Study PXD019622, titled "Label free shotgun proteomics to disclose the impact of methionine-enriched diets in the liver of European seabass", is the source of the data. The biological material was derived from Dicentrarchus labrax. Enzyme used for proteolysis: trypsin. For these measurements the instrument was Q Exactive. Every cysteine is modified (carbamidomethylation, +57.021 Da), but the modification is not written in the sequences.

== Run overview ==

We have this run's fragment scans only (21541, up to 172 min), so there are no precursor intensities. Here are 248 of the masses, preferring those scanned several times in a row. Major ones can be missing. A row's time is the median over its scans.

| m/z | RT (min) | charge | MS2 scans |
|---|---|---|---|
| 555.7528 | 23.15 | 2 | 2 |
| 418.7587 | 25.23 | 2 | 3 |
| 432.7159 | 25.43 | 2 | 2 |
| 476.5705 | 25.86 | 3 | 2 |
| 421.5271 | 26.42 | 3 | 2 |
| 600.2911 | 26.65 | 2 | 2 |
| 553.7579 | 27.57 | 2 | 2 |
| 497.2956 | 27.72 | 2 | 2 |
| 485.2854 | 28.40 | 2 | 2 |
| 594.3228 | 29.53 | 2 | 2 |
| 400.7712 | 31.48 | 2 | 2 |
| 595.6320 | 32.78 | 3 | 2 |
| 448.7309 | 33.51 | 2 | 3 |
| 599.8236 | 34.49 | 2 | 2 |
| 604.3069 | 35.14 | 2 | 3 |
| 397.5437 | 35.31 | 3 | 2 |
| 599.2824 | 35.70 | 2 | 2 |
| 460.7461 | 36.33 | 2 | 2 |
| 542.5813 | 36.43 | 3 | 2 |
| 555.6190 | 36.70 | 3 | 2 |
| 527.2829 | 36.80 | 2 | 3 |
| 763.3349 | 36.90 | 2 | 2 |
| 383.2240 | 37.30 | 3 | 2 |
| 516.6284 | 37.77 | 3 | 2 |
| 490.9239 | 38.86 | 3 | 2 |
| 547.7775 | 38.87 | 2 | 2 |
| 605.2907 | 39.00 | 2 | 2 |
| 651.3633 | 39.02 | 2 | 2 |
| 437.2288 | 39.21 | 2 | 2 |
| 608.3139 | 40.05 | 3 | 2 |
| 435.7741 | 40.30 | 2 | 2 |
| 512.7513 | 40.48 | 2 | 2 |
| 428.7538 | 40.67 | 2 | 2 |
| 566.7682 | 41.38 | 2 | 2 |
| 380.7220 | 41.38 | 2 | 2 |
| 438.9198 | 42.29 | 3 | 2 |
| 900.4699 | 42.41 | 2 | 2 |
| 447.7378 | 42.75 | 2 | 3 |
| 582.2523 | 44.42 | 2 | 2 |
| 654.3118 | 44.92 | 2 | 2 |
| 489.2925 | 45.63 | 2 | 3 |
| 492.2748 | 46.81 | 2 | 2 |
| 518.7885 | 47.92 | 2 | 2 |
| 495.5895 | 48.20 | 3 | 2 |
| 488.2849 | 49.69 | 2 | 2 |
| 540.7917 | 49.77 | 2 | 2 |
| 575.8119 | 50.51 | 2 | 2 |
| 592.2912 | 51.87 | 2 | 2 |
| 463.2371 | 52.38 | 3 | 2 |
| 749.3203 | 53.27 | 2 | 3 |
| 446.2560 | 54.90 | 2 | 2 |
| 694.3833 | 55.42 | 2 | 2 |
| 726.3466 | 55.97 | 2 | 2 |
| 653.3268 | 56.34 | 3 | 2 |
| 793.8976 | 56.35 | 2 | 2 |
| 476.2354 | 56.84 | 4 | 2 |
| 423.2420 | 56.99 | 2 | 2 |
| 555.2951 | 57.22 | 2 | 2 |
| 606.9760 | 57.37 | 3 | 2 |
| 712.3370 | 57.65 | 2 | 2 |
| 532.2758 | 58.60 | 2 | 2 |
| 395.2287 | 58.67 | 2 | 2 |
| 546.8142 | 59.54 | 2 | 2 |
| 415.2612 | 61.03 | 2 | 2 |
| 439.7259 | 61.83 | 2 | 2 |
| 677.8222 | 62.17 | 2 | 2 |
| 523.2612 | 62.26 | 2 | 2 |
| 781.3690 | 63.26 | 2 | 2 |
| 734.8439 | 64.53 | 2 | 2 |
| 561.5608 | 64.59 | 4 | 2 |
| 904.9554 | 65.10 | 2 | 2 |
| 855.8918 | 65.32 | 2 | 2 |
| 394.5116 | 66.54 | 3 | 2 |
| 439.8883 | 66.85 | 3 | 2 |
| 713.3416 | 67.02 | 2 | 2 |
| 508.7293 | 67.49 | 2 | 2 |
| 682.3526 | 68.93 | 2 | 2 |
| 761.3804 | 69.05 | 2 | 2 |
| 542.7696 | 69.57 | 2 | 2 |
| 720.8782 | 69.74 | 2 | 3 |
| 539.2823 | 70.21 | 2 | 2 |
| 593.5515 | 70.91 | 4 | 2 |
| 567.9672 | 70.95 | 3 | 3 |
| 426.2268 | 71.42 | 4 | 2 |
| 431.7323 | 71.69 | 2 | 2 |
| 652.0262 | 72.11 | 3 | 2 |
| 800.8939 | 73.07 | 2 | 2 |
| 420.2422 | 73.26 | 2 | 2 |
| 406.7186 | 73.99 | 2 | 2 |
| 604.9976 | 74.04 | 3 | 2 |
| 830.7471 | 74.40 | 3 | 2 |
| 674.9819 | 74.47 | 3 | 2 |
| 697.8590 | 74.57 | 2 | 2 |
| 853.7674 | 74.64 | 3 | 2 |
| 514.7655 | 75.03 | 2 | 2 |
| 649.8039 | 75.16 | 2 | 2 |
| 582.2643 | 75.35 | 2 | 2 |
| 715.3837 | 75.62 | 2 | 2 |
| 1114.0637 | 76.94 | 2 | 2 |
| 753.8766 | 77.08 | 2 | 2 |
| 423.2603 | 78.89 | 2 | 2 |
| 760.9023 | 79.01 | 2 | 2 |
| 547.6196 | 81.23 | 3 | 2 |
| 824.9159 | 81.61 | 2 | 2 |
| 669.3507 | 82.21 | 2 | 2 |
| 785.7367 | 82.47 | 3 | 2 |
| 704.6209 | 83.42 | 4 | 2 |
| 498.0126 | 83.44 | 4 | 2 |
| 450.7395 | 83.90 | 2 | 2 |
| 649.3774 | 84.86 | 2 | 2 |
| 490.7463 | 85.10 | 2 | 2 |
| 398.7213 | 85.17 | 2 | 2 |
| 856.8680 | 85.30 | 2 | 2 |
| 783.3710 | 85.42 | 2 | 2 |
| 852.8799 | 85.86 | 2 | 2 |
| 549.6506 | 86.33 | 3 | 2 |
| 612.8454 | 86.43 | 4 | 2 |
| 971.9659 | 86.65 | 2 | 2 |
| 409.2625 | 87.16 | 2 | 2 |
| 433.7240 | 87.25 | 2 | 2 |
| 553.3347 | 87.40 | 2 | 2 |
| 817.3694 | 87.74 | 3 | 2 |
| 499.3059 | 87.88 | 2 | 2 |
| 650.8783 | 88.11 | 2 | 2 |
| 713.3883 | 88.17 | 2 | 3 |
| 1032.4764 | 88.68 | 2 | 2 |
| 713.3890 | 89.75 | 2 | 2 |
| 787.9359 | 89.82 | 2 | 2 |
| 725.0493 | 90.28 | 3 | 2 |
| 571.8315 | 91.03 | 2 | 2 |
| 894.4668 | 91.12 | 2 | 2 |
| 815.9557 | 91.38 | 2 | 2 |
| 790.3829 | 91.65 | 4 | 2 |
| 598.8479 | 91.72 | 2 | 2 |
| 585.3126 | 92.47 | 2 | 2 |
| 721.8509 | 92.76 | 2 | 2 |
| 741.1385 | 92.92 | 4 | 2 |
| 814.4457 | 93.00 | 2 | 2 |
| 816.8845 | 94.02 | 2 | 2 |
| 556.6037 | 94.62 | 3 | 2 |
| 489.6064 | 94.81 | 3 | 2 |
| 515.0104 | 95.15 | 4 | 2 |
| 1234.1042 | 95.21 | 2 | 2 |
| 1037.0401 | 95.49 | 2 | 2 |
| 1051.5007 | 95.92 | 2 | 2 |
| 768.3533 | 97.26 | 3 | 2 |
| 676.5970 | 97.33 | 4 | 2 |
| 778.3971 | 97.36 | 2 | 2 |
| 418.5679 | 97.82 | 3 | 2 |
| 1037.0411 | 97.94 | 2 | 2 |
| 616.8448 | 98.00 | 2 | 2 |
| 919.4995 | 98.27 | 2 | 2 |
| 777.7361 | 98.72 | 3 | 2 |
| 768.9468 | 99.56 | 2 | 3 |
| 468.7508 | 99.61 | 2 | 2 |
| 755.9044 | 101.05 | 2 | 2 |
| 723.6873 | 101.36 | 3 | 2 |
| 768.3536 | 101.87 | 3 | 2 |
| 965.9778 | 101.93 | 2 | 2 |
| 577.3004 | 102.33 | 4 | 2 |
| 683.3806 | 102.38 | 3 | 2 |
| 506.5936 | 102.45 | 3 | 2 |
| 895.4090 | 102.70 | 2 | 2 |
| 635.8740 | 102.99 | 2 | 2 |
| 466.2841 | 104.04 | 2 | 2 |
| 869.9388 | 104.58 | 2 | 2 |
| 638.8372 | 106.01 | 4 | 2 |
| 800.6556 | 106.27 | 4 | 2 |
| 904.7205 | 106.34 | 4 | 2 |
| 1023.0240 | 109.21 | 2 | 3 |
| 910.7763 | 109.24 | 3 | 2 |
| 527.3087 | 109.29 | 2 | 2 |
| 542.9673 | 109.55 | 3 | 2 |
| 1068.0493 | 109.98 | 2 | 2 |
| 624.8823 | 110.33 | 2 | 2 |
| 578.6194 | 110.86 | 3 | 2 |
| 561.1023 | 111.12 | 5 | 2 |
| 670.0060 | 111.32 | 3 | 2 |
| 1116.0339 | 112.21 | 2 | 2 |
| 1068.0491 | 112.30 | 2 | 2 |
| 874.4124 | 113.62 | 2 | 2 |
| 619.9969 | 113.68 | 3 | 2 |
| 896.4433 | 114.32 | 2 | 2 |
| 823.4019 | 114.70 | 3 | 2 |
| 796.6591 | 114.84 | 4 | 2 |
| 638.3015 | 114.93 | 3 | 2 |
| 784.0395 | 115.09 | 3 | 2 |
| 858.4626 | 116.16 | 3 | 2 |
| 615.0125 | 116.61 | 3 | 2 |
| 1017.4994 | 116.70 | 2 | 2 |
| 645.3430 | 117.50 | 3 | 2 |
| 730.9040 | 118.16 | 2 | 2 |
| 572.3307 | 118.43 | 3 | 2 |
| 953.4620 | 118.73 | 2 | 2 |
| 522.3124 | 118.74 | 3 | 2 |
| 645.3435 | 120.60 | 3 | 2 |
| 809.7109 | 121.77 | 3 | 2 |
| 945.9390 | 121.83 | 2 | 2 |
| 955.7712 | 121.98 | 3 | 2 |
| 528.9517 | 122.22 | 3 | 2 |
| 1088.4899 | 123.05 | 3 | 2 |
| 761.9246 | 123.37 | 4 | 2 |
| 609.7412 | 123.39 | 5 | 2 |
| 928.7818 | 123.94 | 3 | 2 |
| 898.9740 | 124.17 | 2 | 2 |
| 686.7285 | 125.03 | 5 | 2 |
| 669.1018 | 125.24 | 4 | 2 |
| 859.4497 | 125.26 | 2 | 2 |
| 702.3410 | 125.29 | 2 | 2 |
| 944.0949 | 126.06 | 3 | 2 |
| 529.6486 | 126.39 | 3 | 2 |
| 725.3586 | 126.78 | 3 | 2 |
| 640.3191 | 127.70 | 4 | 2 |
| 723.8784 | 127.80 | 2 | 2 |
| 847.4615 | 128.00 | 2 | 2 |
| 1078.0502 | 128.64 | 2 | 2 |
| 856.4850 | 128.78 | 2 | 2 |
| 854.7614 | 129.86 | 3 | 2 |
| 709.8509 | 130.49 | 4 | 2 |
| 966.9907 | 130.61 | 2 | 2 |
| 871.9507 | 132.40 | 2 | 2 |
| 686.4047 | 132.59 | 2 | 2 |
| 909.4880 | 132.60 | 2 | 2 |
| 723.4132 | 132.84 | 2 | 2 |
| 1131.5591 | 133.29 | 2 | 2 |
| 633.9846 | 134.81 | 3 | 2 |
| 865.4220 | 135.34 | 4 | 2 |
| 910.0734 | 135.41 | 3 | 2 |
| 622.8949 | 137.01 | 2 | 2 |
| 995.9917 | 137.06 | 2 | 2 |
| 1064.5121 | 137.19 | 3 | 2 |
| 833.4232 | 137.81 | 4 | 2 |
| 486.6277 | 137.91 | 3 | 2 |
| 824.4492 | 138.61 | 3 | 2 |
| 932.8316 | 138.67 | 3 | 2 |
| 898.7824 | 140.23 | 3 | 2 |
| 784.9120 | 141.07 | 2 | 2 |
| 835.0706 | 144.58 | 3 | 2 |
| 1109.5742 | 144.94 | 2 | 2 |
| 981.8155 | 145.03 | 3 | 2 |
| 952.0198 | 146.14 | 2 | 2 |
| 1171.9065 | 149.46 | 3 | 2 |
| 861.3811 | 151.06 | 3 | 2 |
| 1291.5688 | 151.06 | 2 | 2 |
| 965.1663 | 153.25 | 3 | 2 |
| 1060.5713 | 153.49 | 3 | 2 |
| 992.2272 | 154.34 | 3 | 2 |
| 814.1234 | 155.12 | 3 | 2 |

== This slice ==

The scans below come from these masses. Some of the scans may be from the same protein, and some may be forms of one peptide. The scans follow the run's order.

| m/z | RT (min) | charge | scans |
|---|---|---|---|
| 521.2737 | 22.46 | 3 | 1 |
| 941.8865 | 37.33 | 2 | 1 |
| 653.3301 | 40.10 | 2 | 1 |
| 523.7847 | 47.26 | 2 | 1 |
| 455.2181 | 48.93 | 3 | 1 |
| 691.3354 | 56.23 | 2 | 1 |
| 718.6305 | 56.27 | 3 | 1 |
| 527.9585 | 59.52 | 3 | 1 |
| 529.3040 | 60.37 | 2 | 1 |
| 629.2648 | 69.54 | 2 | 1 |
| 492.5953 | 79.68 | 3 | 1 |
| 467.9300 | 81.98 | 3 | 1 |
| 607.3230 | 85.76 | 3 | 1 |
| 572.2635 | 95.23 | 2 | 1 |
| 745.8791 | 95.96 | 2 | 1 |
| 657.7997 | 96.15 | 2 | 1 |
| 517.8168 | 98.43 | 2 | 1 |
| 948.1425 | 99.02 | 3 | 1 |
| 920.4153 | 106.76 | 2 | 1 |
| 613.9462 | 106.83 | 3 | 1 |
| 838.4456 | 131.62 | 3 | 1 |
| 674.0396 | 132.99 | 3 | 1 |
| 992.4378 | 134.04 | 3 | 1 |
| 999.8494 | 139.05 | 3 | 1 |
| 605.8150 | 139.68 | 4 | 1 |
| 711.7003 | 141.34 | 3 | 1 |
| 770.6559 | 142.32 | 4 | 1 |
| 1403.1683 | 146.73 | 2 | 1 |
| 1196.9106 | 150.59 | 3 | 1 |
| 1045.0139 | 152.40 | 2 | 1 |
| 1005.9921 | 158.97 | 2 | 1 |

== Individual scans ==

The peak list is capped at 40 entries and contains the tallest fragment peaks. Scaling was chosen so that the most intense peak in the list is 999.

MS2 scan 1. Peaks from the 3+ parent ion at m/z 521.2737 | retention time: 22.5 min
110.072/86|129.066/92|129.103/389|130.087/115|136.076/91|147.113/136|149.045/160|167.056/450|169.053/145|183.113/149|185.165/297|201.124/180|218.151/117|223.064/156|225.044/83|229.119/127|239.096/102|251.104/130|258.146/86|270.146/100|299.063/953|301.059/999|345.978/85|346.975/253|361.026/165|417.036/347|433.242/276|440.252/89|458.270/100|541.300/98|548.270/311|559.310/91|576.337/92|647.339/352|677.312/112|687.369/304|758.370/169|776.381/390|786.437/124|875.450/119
Interpreted peaks:
129.103,y1-H2O
130.087,y1-NH3
147.113,y1
201.124,y2-NH3
218.151,y2
258.146,b2
433.242,y4
440.252,b4-H2O
541.300,b5-H2O
548.270,y5
559.310,b5
647.339,y6
687.369,b6
758.370,y7-H2O
776.381,y7
786.437,b7
875.450,y8
Sequence: KEVTTQVEVDSQAK [secure]

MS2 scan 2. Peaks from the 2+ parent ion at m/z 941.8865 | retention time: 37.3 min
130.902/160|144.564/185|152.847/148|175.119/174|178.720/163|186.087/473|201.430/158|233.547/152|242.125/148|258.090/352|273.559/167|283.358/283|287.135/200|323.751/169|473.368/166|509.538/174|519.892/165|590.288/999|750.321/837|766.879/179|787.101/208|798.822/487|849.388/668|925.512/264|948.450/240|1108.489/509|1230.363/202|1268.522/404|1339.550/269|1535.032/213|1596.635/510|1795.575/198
Interpreted peaks:
175.119,y1
186.087,b2
258.090,PC internal
287.135,b3
590.288,y6
750.321,y7
798.822,y14++
849.388,y8
948.450,y9
1108.489,y10
1268.522,y11
1339.550,y12
1596.635,y14
Sequence: GQTPCACCVVCPSSGSR [secure]

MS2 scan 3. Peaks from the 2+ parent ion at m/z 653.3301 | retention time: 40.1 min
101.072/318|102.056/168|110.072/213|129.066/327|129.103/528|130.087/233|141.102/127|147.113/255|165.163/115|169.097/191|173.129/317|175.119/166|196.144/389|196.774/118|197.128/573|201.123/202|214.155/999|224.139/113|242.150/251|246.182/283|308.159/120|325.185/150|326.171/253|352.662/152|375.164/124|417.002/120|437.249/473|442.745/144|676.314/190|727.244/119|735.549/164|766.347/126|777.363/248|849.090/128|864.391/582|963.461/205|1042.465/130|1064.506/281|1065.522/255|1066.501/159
Interpreted peaks:
101.072,a1
102.056,Imm-E
129.103,y1-H2O
130.087,y1-NH3
147.113,y1
173.129,TV-CO internal
201.123,TV internal
214.155,a2
224.139,b2-H2O
242.150,b2
246.182,y2
325.185,b3-H2O
326.171,b3-NH3
676.314,y6
777.363,y7
864.391,y8
963.461,y9
1042.465,b10-H2O
1064.506,y10
Sequence: QITVSTDDAEVK [secure]

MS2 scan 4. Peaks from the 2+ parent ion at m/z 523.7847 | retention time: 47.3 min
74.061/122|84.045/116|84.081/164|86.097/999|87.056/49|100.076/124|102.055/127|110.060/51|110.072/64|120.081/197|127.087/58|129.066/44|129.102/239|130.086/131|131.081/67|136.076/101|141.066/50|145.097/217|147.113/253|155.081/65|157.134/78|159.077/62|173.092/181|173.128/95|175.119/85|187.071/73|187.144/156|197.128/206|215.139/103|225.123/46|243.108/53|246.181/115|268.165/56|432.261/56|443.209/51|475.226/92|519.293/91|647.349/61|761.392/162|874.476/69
Interpreted peaks:
74.061,Imm-T
84.045,Imm-Q-NH3
84.081,Imm-K-NH3
86.097,Imm-L/I
87.056,Imm-N
129.102,y1-H2O
130.086,y1-NH3
145.097,a2
147.113,y1
155.081,b2-H2O
173.092,b2
187.144,TL-CO internal
197.128,TL-H2O internal
215.139,TL internal
243.108,NQ internal
246.181,y2
268.165,b3-H2O
432.261,y3
519.293,y4
647.349,y5
761.392,y6
874.476,y7
Sequence: ATLNQSWVK [secure]

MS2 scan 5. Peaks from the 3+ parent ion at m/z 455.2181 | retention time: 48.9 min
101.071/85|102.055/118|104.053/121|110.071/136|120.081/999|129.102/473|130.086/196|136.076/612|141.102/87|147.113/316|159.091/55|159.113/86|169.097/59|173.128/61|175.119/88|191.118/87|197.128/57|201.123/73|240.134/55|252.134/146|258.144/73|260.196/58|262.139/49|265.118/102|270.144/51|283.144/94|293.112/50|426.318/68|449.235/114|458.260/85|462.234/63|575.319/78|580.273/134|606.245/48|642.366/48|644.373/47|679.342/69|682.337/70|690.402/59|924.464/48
Interpreted peaks:
102.055,Imm-E
120.081,Imm-F
129.102,y1-H2O
130.086,y1-NH3
136.076,Imm-Y
147.113,y1
258.144,y2-H2O
265.118,YE-CO internal
283.144,a2
293.112,YE internal
682.337,y5
924.464,y7
Sequence: FYEEIKDYEK [probable]

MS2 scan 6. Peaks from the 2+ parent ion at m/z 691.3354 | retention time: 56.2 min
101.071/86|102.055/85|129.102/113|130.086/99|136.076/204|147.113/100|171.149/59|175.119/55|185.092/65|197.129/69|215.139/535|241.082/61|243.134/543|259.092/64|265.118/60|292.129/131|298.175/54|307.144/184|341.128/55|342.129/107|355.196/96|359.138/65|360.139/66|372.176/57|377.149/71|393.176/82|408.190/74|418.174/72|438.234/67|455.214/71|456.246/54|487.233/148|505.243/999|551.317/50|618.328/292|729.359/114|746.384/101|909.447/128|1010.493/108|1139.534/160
Interpreted peaks:
101.071,Imm-Q
102.055,Imm-E
129.102,y1-H2O
130.086,y1-NH3
136.076,Imm-Y
147.113,y1
215.139,a2
241.082,EE-H2O internal
243.134,b2
259.092,EE internal
265.118,TY internal
292.129,YQ internal
307.144,y2
341.128,PTC-H2O internal
342.129,EET-H2O internal
359.138,PTC internal
360.139,EET internal
372.176,b3
393.176,TYQ internal
408.190,y3
455.214,b4-H2O
487.233,y4-H2O
505.243,y4
618.328,y5
729.359,y6-NH3
746.384,y6
909.447,y7
1010.493,y8
1139.534,y9
Sequence: IEETYQLPTCK [secure]

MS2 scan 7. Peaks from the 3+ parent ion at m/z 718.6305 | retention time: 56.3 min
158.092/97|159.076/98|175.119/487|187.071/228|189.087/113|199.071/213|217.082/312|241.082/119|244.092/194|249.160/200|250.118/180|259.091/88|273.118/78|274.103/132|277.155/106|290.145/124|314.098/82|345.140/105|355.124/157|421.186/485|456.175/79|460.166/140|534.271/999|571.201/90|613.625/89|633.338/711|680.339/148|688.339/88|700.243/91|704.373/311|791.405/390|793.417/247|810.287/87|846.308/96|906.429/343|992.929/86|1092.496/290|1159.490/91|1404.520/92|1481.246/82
Interpreted peaks:
158.092,y1-NH3
159.076,SA internal
175.119,y1
187.071,EG internal
189.087,a2
199.071,b2-H2O
217.082,b2
241.082,EE-H2O internal
244.092,QD internal
259.091,EE internal
273.118,y2-NH3
274.103,SEG internal
290.145,y2
345.140,b3
421.186,y3
460.166,b4
534.271,y4
571.201,b5-NH3
633.338,y5
700.243,b6-NH3
704.373,y6
791.405,y7
846.308,b7
906.429,y8
1092.496,y10
Sequence: SEQDQEESEGEDSAVIMDR [secure]

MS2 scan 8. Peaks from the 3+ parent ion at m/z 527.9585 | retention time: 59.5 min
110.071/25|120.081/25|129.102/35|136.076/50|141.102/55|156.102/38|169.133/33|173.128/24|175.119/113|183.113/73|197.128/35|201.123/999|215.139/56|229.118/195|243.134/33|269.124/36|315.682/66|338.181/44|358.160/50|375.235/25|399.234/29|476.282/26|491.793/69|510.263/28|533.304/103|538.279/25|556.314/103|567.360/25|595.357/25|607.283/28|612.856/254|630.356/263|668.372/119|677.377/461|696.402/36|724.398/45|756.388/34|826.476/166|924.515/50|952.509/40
Interpreted peaks:
169.133,PV-CO internal
175.119,y1
197.128,PV internal
201.123,a2
215.139,LE-CO internal
229.118,b2
243.134,LE internal
315.682,y6++
358.160,b3
375.235,y3
399.234,IER internal
476.282,y4
491.793,y9++
533.304,y5
556.314,y10++
612.856,y11++
630.356,y6
668.372,y12-H2O++
677.377,y12++
756.388,b6
826.476,y8
924.515,a8
952.509,b8
Sequence: DLEIERPVPGTTVR [secure]

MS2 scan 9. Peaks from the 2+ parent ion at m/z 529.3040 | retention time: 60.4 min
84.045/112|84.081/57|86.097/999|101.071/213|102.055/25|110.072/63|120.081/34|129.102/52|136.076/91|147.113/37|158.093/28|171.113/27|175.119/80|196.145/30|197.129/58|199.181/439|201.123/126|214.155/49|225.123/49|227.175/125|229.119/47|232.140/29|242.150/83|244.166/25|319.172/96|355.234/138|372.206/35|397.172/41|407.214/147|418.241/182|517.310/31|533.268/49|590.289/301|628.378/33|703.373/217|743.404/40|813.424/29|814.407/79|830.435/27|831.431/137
Interpreted peaks:
84.045,Imm-Q-NH3
86.097,Imm-L/I
101.071,Imm-Q
158.093,y1-NH3
171.113,LG internal
175.119,y1
199.181,a2
214.155,IQ-CO internal
227.175,b2
232.140,y2
242.150,IQ internal
319.172,y3
355.234,b3
407.214,y8-H2O++
418.241,y4
533.268,y5
590.289,y6
703.373,y7
813.424,y8-H2O
814.407,y8-NH3
831.431,y8
Sequence: IIQLGDVSGR [secure]

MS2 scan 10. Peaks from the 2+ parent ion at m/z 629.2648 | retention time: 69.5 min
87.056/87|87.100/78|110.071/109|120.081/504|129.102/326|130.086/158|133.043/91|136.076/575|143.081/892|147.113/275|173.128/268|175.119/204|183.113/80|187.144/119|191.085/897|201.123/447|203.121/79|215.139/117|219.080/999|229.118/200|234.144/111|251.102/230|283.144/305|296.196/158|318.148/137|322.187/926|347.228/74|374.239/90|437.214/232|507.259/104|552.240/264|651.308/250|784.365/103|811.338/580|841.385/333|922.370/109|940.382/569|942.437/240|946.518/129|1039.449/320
Interpreted peaks:
120.081,Imm-F
133.043,Imm-C(cam)
175.119,y1
191.085,a2
219.080,b2
229.118,VE internal
318.148,b3
322.187,y2
437.214,y3
552.240,y4
651.308,y5
811.338,y6
922.370,y7-H2O
940.382,y7
1039.449,y8
Sequence: SMVECVDDFR [secure]
Likely also present: LSLTGGGYCLSK, 2+, precursor 628.32. Ions: y1 147.113, b2 201.123, y2 234.144, y3 347.228, y4 507.259, y7 784.365, y8 841.385, y9 942.437

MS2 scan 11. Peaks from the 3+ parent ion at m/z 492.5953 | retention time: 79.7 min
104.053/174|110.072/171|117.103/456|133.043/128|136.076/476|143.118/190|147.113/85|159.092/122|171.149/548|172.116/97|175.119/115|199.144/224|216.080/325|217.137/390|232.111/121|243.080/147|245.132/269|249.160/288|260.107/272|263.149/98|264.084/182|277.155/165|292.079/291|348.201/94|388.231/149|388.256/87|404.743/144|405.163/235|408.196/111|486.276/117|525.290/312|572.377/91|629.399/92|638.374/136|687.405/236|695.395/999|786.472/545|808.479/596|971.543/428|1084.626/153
Interpreted peaks:
104.053,Imm-M
110.072,Imm-H
133.043,Imm-C(cam)
136.076,Imm-Y
175.119,y1
217.137,ML-CO internal
232.111,a2
245.132,ML internal
249.160,LY-CO internal
260.107,b2
263.149,y4++
264.084,CM-CO internal
277.155,LY internal
292.079,CM internal
348.201,y6++
388.231,y3
404.743,y7++
405.163,CML internal
408.196,MLY internal
486.276,y8++
525.290,y4
638.374,y5
695.395,y6
808.479,y7
971.543,y8
1084.626,y9
Sequence: VCMLYLGLHNVR isolated at M+1 [probable]
Likely also present: VVVDALAGLK, 2+, precursor 492.81. Ions: y1 147.113, b2 199.144, y4 388.256, y6 572.377, y7 687.405, y8 786.472

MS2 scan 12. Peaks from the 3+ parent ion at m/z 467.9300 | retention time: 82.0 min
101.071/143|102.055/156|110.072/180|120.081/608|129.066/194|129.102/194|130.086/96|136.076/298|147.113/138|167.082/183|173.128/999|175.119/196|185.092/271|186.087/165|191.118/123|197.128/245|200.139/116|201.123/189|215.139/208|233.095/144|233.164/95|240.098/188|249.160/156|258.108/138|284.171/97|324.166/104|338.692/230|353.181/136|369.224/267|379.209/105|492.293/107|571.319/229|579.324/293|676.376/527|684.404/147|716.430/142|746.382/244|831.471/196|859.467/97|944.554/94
Interpreted peaks:
101.071,Imm-Q
102.055,Imm-E
110.072,Imm-H
120.081,Imm-F
129.102,y1-H2O
130.086,y1-NH3
147.113,y1
173.128,a2
201.123,b2
324.166,SHV internal
684.404,y6
944.554,y8
Sequence: TVEQLFLSHVTK [secure]

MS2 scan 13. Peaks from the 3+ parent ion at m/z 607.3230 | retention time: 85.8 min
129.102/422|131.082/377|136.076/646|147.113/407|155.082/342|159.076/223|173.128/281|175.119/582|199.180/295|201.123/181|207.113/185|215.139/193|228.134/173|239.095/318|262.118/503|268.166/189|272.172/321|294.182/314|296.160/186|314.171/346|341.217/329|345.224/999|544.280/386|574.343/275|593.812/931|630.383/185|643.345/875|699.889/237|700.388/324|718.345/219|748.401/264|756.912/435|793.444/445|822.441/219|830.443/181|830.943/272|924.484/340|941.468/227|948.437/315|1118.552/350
Interpreted peaks:
131.082,a2
159.076,b2
175.119,y1
345.224,y3
544.280,y10++
593.812,y11++
643.345,y12++
699.889,y13++
700.388,y13++ isotope
748.401,y14-NH3++
756.912,y14++
830.443,y15++
830.943,y15++ isotope
Sequence: GTFNLVVGGVREEDLGR isolated at M+2 [secure]

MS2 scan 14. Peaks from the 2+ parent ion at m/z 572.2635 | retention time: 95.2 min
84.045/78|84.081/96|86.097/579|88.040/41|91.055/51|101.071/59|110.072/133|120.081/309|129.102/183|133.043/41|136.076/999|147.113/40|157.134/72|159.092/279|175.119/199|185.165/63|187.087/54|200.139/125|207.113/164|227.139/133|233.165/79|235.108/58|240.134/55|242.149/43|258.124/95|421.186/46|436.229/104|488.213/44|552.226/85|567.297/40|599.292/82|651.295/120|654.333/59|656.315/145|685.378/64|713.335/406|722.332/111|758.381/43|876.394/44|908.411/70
Interpreted peaks:
84.045,a1
101.071,Imm-Q
120.081,Imm-F
136.076,Imm-Y
175.119,y1
240.134,a3
436.229,y3
488.213,b5
599.292,y4
656.315,y5
713.335,y6
876.394,y7
Sequence: (pyro)-QGVYGGYFNR [secure]

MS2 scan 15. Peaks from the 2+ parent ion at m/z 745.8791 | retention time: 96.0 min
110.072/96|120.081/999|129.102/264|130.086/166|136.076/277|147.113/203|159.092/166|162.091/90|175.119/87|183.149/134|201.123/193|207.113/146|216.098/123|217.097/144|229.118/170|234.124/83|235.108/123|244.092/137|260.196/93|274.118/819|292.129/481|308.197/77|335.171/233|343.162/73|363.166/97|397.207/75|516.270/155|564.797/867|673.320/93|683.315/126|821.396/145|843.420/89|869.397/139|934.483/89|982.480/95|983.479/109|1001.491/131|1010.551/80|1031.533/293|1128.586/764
Interpreted peaks:
120.081,Imm-F
129.102,y1-H2O
130.086,y1-NH3
147.113,y1
159.092,Imm-W
207.113,a2
216.098,SGA internal
217.097,b2-H2O
235.108,b2
260.196,y2
274.118,b3-H2O
292.129,b3
308.197,PPI internal
335.171,a4
363.166,b4
516.270,y8++
564.797,y9++
683.315,PPINCT internal
821.396,y6
934.483,y7
1031.533,y8
1128.586,y9
Sequence: FSGAPPINCTWLK [secure]
Likely also present: VENFSAAVEFYSK, 2+, precursor 745.86. Ions: b2 229.118, b3 343.162, y3 397.207, y5 673.320, y7 843.420, y9 1001.491

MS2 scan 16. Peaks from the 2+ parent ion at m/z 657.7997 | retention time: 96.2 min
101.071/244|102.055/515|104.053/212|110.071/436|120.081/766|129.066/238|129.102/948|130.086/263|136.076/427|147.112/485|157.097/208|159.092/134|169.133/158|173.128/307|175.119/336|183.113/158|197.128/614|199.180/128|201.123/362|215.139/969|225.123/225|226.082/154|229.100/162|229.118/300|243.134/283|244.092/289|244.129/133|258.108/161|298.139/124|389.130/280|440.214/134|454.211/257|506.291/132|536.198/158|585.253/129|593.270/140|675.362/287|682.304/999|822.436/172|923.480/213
Interpreted peaks:
102.055,a1
104.053,Imm-M
120.081,Imm-F
129.102,y1-H2O
130.086,y1-NH3
147.112,y1
215.139,a2
225.123,b2-H2O
226.082,EN-H2O internal
229.100,PM internal
243.134,b2
244.092,EN internal
389.130,PMC internal
454.211,y3
536.198,FPMC internal
585.253,y4
593.270,y9++
682.304,y5
Sequence: EIENFPMCFK [secure]

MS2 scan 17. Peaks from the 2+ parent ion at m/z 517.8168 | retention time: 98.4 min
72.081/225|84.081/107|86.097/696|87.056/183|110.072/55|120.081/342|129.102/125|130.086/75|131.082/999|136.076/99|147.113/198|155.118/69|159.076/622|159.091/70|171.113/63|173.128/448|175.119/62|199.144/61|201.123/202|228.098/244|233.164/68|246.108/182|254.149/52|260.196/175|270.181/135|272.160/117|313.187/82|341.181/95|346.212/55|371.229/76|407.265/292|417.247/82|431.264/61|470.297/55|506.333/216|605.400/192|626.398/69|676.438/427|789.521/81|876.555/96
Interpreted peaks:
72.081,Imm-V
84.081,Imm-K-NH3
86.097,Imm-L/I
120.081,Imm-F
129.102,y1-H2O
130.086,y1-NH3
131.082,a2
147.113,y1
159.076,b2
171.113,AV internal
173.128,SL-CO internal
199.144,VV internal
201.123,SL internal
228.098,b3-H2O
246.108,b3
254.149,ASL-H2O internal
260.196,y2
270.181,AVV internal
272.160,ASL internal
341.181,b4-H2O
346.212,VVF internal
371.229,SLAV internal
407.265,y3
417.247,AVVF internal
506.333,y4
605.400,y5
676.438,y6
789.521,y7
876.555,y8
Sequence: SASLAVVFLK [secure]

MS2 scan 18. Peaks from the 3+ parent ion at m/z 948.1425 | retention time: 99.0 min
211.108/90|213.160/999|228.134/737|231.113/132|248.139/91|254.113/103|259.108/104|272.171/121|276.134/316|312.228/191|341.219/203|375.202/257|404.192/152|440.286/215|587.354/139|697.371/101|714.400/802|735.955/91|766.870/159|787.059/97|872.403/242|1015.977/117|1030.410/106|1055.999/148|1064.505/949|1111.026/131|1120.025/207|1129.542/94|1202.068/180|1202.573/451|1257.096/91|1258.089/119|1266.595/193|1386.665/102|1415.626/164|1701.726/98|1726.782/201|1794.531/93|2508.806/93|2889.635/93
Interpreted peaks:
213.160,b2
228.134,VQ internal
248.139,QF-CO internal
272.171,y2
276.134,QF internal
312.228,b3
341.219,IVQ internal
375.202,VQF internal
404.192,QFQ internal
440.286,b4
587.354,b5
697.371,y6-NH3
714.400,y6
872.403,y15++
1015.977,y18++
1055.999,y19-NH3++
1064.505,y19++
1120.025,y20-NH3++
1202.068,y21++
1202.573,y21++ isotope
1257.096,y22-H2O++
1726.782,y15-NH3
Sequence: VIVQFQPSSIPDEWGTTQDGQTRPR [probable]

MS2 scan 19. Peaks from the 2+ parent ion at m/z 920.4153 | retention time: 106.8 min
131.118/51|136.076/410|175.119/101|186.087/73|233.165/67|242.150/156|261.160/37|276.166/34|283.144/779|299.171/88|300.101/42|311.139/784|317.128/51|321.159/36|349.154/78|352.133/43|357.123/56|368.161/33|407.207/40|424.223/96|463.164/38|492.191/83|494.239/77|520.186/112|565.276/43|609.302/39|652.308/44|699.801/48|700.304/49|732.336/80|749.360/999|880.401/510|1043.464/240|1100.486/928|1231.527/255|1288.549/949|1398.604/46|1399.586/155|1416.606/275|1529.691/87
Interpreted peaks:
136.076,Imm-Y
175.119,y1
186.087,QG internal
233.165,FI-CO internal
242.150,IQ internal
261.160,FI internal
276.166,y2
283.144,a2
299.171,IQG internal
311.139,b2
317.128,QGM internal
352.133,MGY internal
407.207,y3
424.223,b3
494.239,y4
565.276,y5
609.302,b5
652.308,y6
699.801,y13-H2O++
700.304,y13-H2O++ isotope
732.336,y7-NH3
749.360,y7
880.401,y8
1043.464,y9
1100.486,y10
1231.527,y11
1288.549,y12
1398.604,y13-H2O
1399.586,y13-NH3
1416.606,y13
1529.691,y14
Sequence: YFIQGMGYMPSASMTR [secure]

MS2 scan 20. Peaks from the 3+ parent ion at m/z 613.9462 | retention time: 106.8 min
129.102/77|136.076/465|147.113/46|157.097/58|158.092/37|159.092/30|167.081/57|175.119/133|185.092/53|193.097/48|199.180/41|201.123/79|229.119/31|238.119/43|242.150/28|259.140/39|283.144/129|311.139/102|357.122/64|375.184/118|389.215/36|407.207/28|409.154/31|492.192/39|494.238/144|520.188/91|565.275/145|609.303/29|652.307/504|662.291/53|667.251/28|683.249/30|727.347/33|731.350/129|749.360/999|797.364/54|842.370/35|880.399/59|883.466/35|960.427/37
The same neutral mass as scan 19, at another charge and at about the same time. The peaks in common include that scan's b5, y1, y3, y4, y5, y6, y7 and y8.
Interpreted peaks:
136.076,Imm-Y
157.097,PS-CO internal
158.092,y1-NH3
167.081,PS-H2O internal
175.119,y1
185.092,PS internal
242.150,IQ internal
259.140,y2-NH3
283.144,y5++
311.139,b2
375.184,y7++
389.215,FIQ internal
407.207,y3
409.154,GMGY internal
494.238,y4
565.275,y5
609.303,b5
652.307,y6
731.350,y7-H2O
749.360,y7
797.364,b7
880.399,y8
960.427,b8
Sequence: YFIQGMGYMPSASMTR [secure]

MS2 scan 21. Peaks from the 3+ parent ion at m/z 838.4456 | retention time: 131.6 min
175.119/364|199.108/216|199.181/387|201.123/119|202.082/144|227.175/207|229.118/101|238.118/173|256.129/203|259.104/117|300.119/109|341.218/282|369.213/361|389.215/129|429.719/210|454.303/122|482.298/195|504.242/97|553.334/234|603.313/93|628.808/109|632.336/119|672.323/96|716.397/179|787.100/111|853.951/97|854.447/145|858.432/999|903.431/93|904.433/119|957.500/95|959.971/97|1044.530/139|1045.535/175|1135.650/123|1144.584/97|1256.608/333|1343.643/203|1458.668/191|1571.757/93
Interpreted peaks:
175.119,y1
199.108,PT internal
199.181,a2
201.123,LD-CO internal
227.175,b2
229.118,LD internal
238.118,PTG-H2O internal
256.129,PTG internal
300.119,DSP internal
369.213,LPTG internal
389.215,y3
429.719,y7++
454.303,a5
482.298,b5
504.242,y4
553.334,PTGLLA internal
628.808,y11++
632.336,y5
672.323,y12++
858.432,y7
903.431,y16++
957.500,y8
959.971,y17++
1044.530,y9
1045.535,y9 isotope
1256.608,y11
1343.643,y12
1458.668,y13
1571.757,y14
Sequence: ILPTGLLAYLDSPDSVPEKDVDR [secure]

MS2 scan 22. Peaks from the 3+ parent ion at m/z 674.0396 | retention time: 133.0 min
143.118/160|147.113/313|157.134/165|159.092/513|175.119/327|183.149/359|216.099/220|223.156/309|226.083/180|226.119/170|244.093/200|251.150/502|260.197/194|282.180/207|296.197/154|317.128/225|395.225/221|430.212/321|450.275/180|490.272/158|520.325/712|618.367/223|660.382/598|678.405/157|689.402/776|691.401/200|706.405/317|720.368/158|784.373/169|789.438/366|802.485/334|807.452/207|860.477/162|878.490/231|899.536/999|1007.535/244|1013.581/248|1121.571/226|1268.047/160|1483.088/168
Interpreted peaks:
147.113,y1
159.092,Imm-W
216.099,EN-CO internal
223.156,a2
226.083,EN-H2O internal
244.093,EN internal
251.150,b2
260.197,y2
282.180,PIA internal
317.128,AMN internal
395.225,b7-H2O++
430.212,IAMN internal
450.275,y8++
520.325,b5
618.367,y5
678.405,a6
689.402,y6
706.405,b6
789.438,b7-H2O
802.485,y7
807.452,b7
860.477,b8-H2O
878.490,b8
899.536,y8
1007.535,b9
1013.581,y9
1121.571,b10
Sequence: HLVGLWTAENPIAMNLLK [secure]

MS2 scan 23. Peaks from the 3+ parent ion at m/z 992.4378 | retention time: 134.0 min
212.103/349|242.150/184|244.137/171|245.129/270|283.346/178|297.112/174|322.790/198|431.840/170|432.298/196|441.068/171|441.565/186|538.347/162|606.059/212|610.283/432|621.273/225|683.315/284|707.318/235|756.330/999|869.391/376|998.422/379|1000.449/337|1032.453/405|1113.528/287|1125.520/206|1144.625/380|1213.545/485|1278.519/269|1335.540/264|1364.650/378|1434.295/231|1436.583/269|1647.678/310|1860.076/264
Interpreted peaks:
756.330,b7
869.391,y7
1000.449,b9
1032.453,y8
1113.528,b10
1278.519,y10
1335.540,y11
1436.583,y12
1647.678,y14
Sequence: GHADDFLPFLTNPNTGDMYTTDEFEK [probable]

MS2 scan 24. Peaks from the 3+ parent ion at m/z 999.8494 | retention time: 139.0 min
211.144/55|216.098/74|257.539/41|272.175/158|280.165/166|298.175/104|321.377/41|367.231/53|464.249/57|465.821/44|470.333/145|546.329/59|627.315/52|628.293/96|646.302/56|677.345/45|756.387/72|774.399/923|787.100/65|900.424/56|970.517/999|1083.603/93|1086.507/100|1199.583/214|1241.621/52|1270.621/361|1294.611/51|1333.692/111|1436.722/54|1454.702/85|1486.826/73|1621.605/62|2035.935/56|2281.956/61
Interpreted peaks:
211.144,PL internal
272.175,a2
280.165,SPL-H2O internal
298.175,SPL internal
677.345,y7
756.387,y8-H2O
774.399,y8
970.517,y10
1083.603,y11
1086.507,b10
1199.583,b11
1270.621,b12
1333.692,y13
1454.702,b14
Sequence: WITSGEGHFAIAPSPLSYIPVPGSGLTDK [probable]

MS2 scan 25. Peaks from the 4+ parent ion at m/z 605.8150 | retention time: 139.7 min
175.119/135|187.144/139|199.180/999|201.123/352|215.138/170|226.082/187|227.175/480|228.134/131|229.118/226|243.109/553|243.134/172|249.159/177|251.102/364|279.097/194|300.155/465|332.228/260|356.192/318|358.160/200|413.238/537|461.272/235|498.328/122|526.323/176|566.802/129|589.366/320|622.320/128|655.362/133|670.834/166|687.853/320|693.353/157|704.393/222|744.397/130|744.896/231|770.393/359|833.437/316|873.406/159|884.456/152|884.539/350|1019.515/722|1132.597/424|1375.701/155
Interpreted peaks:
199.180,a2
201.123,DL-CO internal
215.138,LE-CO internal
227.175,b2
228.134,LN internal
229.118,DL internal
243.109,NQ internal
243.134,LE internal
251.102,DY-CO internal
279.097,DY internal
300.155,LAD internal
332.228,y3
356.192,LNQ internal
358.160,DLE internal
413.238,b4
461.272,y4
498.328,a5
526.323,b5
566.802,y9++
589.366,y5
622.320,y10-NH3++
655.362,b6
687.853,y11++
704.393,y6
744.397,y12++
744.896,y12++ isotope
770.393,b7
833.437,y7
1019.515,y8
1132.597,y9
Sequence: LLADLEDYLNQLWEDKEGKK [secure]

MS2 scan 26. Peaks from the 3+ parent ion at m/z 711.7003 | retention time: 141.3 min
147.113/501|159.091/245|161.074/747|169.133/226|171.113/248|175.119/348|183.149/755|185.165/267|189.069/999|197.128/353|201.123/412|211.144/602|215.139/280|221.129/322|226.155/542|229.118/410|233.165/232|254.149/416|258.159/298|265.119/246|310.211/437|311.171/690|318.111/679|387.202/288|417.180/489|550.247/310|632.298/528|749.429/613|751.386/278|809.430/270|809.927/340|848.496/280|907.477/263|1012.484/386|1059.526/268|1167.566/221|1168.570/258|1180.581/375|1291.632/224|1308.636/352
Interpreted peaks:
147.113,y1
161.074,a2
189.069,b2
310.211,VPL internal
318.111,b3
417.180,b4
809.430,y14++
809.927,y14++ isotope
1180.581,y10
1308.636,y11
Sequence: GMEVVPLVQTFGHMEFALK [probable]

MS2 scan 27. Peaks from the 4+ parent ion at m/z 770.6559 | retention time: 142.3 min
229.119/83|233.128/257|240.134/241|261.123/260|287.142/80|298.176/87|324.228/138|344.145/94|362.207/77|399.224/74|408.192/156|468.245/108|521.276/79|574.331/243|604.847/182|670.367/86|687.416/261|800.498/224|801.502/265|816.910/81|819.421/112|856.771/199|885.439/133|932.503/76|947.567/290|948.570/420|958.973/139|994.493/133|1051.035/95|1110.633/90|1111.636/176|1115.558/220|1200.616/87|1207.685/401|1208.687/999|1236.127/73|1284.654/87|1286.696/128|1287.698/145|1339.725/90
Interpreted peaks:
399.224,b4
816.910,y14++
856.771,y23+++
885.439,y15++
958.973,y16++
994.493,y17++
1051.035,y18++
1115.558,y19++
1200.616,y21++
1236.127,y22++
1284.654,y23++
Sequence: TSPLLPAAVELAFHTVNCSALNAEELRR [probable]

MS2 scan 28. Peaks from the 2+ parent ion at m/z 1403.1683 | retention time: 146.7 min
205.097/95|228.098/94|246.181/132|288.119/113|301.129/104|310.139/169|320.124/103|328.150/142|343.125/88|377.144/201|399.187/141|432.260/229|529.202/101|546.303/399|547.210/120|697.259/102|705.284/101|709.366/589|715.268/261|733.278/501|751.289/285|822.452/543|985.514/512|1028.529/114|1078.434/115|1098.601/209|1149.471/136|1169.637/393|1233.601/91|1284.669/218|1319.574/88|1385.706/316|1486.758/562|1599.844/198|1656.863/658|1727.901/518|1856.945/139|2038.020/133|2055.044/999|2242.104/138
Interpreted peaks:
205.097,b2
246.181,y2
288.119,TGE internal
301.129,NW internal
310.139,EPT-H2O internal
320.124,FGD internal
328.150,EPT internal
377.144,b4
399.187,PTEA internal
432.260,y3
546.303,y4
547.210,b6-H2O
709.366,y5
733.278,b8-H2O
751.289,b8
822.452,y6
985.514,y7
1078.434,b11
1098.601,y8
1149.471,b12
1169.637,y9
1284.669,y10
1319.574,b14
1385.706,y11
1486.758,y12
1599.844,y13
1656.863,y14
1727.901,y15
1856.945,y16
2038.020,y18-NH3
2055.044,y18
Sequence: GFGDSTGEPTEAGLTTDALYLYNWVK [secure]

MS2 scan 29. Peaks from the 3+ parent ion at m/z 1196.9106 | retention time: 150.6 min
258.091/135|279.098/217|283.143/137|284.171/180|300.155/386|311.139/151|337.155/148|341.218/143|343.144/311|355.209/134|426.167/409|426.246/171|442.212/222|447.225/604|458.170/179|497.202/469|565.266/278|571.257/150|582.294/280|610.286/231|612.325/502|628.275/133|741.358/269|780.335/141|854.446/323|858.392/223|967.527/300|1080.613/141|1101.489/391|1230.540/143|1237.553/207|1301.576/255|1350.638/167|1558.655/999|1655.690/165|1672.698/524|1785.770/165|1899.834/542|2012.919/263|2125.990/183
Interpreted peaks:
258.091,PC internal
279.098,DY internal
284.171,y2
300.155,ALD internal
341.218,LIN internal
343.144,PNM internal
355.209,y3
426.246,y4
442.212,PNMV internal
447.225,b4
458.170,PCAE internal
571.257,PNMVE internal
582.294,a5
610.286,b5
612.325,y5
628.275,PNMVEG internal
858.392,y7
1101.489,y9
1230.540,y10
1237.553,b11
1301.576,y11
1350.638,b12
1558.655,y13
1672.698,y14
1785.770,y15
1899.834,y16
2012.919,y17
2125.990,y18
Sequence: FALDYPNMVEGLLLININPCAEGWMDWAAHK [secure]

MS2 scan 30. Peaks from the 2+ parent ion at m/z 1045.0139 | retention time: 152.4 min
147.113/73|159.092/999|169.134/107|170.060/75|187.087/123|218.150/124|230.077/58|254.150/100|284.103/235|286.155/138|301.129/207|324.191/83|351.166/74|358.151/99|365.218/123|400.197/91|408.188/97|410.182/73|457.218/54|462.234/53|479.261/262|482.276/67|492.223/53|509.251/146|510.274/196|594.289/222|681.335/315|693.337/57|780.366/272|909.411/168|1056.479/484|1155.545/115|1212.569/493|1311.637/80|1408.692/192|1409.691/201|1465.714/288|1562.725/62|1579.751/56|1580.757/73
Interpreted peaks:
147.113,y1
159.092,Imm-W
218.150,y2
230.077,DN internal
254.150,GPV internal
286.155,VW internal
301.129,WN internal
324.191,b3
358.151,WNG internal
365.218,y3
400.197,VWN internal
457.218,VWNG internal
462.234,y4-NH3
479.261,y4
482.276,a4
510.274,b4
594.289,y5
681.335,b6
780.366,y6
909.411,y7
1056.479,y8
1155.545,y9
1212.569,y10
1311.637,y11
1408.692,y12
1409.691,y12 isotope
1465.714,y13
1562.725,y14-NH3
1579.751,y14
1580.757,y14 isotope
Sequence: (pyro)-QIVWNGPVGVFEWDNFAK [secure]

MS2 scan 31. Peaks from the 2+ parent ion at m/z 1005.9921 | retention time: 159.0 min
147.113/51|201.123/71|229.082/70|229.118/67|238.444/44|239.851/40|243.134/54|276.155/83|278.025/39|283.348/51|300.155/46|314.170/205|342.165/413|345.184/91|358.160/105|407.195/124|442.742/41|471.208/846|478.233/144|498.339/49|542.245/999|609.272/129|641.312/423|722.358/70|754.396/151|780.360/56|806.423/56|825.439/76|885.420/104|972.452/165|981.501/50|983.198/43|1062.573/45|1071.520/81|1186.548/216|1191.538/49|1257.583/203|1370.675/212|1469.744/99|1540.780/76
Interpreted peaks:
147.113,y1
201.123,DL-CO internal
229.082,b2
229.118,DL internal
243.134,LE internal
276.155,y2
300.155,EAV internal
314.170,a3
342.165,b3
358.160,DLE internal
407.195,y3
471.208,b4
478.233,y4
542.245,b5
609.272,y5
641.312,b6
722.358,y6
754.396,b7
825.439,b8
885.420,y7
972.452,y8
1071.520,y9
1186.548,y10
1257.583,y11
1370.675,y12
1469.744,y13
1540.780,y14
Sequence: (ac)-ADLEAVLADVSYLMAMEK [secure]

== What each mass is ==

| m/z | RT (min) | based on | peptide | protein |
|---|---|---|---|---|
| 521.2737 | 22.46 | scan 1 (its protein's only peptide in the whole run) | KEVTTQVEVDSQAK | Ribosome quality control complex subunit NEMF (A0A8C4E9Y6) (rests on one peptide) |
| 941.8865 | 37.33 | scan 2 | GQTPCACCVVCPSSGSR | khk |
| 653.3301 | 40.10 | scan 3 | QITVSTDDAEVK | prpf4 |
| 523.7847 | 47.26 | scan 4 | ATLNQSWVK | Sulfurtransferase (A0A8C4DVB8) |
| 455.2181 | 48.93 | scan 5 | FYEEIKDYEK | G protein-coupled receptor kinase (A0A8P4KCT5) |
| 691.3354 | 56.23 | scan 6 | IEETYQLPTCK | sec23ip |
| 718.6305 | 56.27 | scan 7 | SEQDQEESEGEDSAVIMDR | EIF3C |
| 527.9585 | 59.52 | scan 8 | DLEIERPVPGTTVR | ndrg1a |
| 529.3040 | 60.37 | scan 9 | IIQLGDVSGR | ugt5d1 |
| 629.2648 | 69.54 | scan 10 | SMVECVDDFR | sec23ip |
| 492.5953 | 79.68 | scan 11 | VCMLYLGLHNVR isolated at M+1 | dars1 |
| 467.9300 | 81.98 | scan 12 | TVEQLFLSHVTK | beta-N-acetylhexosaminidase (A0A8C4DY28) |
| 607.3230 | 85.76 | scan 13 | GTFNLVVGGVREEDLGR isolated at M+2 | Myosin light chain kinase, smooth muscle (A0A8P4KKQ7) |
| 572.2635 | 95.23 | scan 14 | (pyro)-QGVYGGYFNR | EIF3C |
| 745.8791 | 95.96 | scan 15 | FSGAPPINCTWLK | Myosin light chain kinase, smooth muscle (A0A8P4KKQ7) |
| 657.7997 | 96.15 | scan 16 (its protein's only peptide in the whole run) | EIENFPMCFK | napgb (rests on one peptide) |
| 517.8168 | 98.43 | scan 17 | SASLAVVFLK | EIF3C |
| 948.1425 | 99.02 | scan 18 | VIVQFQPSSIPDEWGTTQDGQTRPR | sec23ip |
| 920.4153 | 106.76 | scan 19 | YFIQGMGYMPSASMTR | ndrg1a |
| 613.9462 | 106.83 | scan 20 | YFIQGMGYMPSASMTR | ndrg1a |
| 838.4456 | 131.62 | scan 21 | ILPTGLLAYLDSPDSVPEKDVDR | J domain-containing protein (A0A8P4K5E8) |
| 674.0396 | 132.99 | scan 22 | HLVGLWTAENPIAMNLLK | J domain-containing protein (A0A8P4K5E8) |
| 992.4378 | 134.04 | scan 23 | GHADDFLPFLTNPNTGDMYTTDEFEK | otud6b |
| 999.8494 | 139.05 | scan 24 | WITSGEGHFAIAPSPLSYIPVPGSGLTDK | ugt5d1 |
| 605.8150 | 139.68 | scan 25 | LLADLEDYLNQLWEDKEGKK | EIF3C |
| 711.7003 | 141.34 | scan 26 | GMEVVPLVQTFGHMEFALK | beta-N-acetylhexosaminidase (A0A8C4DY28) |
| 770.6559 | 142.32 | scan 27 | TSPLLPAAVELAFHTVNCSALNAEELRR | J domain-containing protein (A0A8P4K5E8) |
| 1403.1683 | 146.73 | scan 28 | GFGDSTGEPTEAGLTTDALYLYNWVK | si:ch211-117n7.7 |
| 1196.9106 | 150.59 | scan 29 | FALDYPNMVEGLLLININPCAEGWMDWAAHK | ndrg1a |
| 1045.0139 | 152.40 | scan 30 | (pyro)-QIVWNGPVGVFEWDNFAK | pgk1 |
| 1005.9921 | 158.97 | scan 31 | (ac)-ADLEAVLADVSYLMAMEK | G protein-coupled receptor kinase (A0A8P4KCT5) |

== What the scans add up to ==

- Scans 5 and 31: 2 peptides of G protein-coupled receptor kinase (A0A8P4KCT5). These scans cover residues 2-19 and 85-94 of its 796 residues.
- Scans 6, 10 and 18: 3 peptides of SEC23 interacting protein (sec23ip, A0A8C4E8B8). These scans cover residues 385-409, 450-459 and 779-789 of its 969 residues.
- Scans 7, 14, 17 and 25: 4 peptides of Eukaryotic translation initiation factor 3 subunit C (EIF3C, E6ZH39). These scans cover residues 108-127, 253-262, 532-550 and 878-887 of its 938 residues.
- Scans 8, 19, 20 and 29: 3 peptides of N-myc downstream regulated 1a (ndrg1a, A0A8C4I191). These scans cover residues 253-283, 340-353 and 411-426 of its 504 residues.
- Scans 9 and 24: 2 peptides of UDP-glucuronosyltransferase (ugt5d1, A0A8C4DWD0). These scans cover residues 178-206 and 416-425 of its 530 residues.
- Scans 12 and 26: 2 peptides of beta-N-acetylhexosaminidase (A0A8C4DY28). These scans cover residues 83-101 and 172-183 of its 486 residues.
- Scans 13 and 15: 2 peptides of Myosin light chain kinase, smooth muscle (A0A8P4KKQ7). These scans cover residues 85-101 and 901-913 of its 1345 residues.
- Scans 21, 22 and 27: 3 peptides of J domain-containing protein (LOC127369371, A0A8P4K5E8). These scans cover residues 647-664, 666-688 and 1431-1458 of its 2272 residues.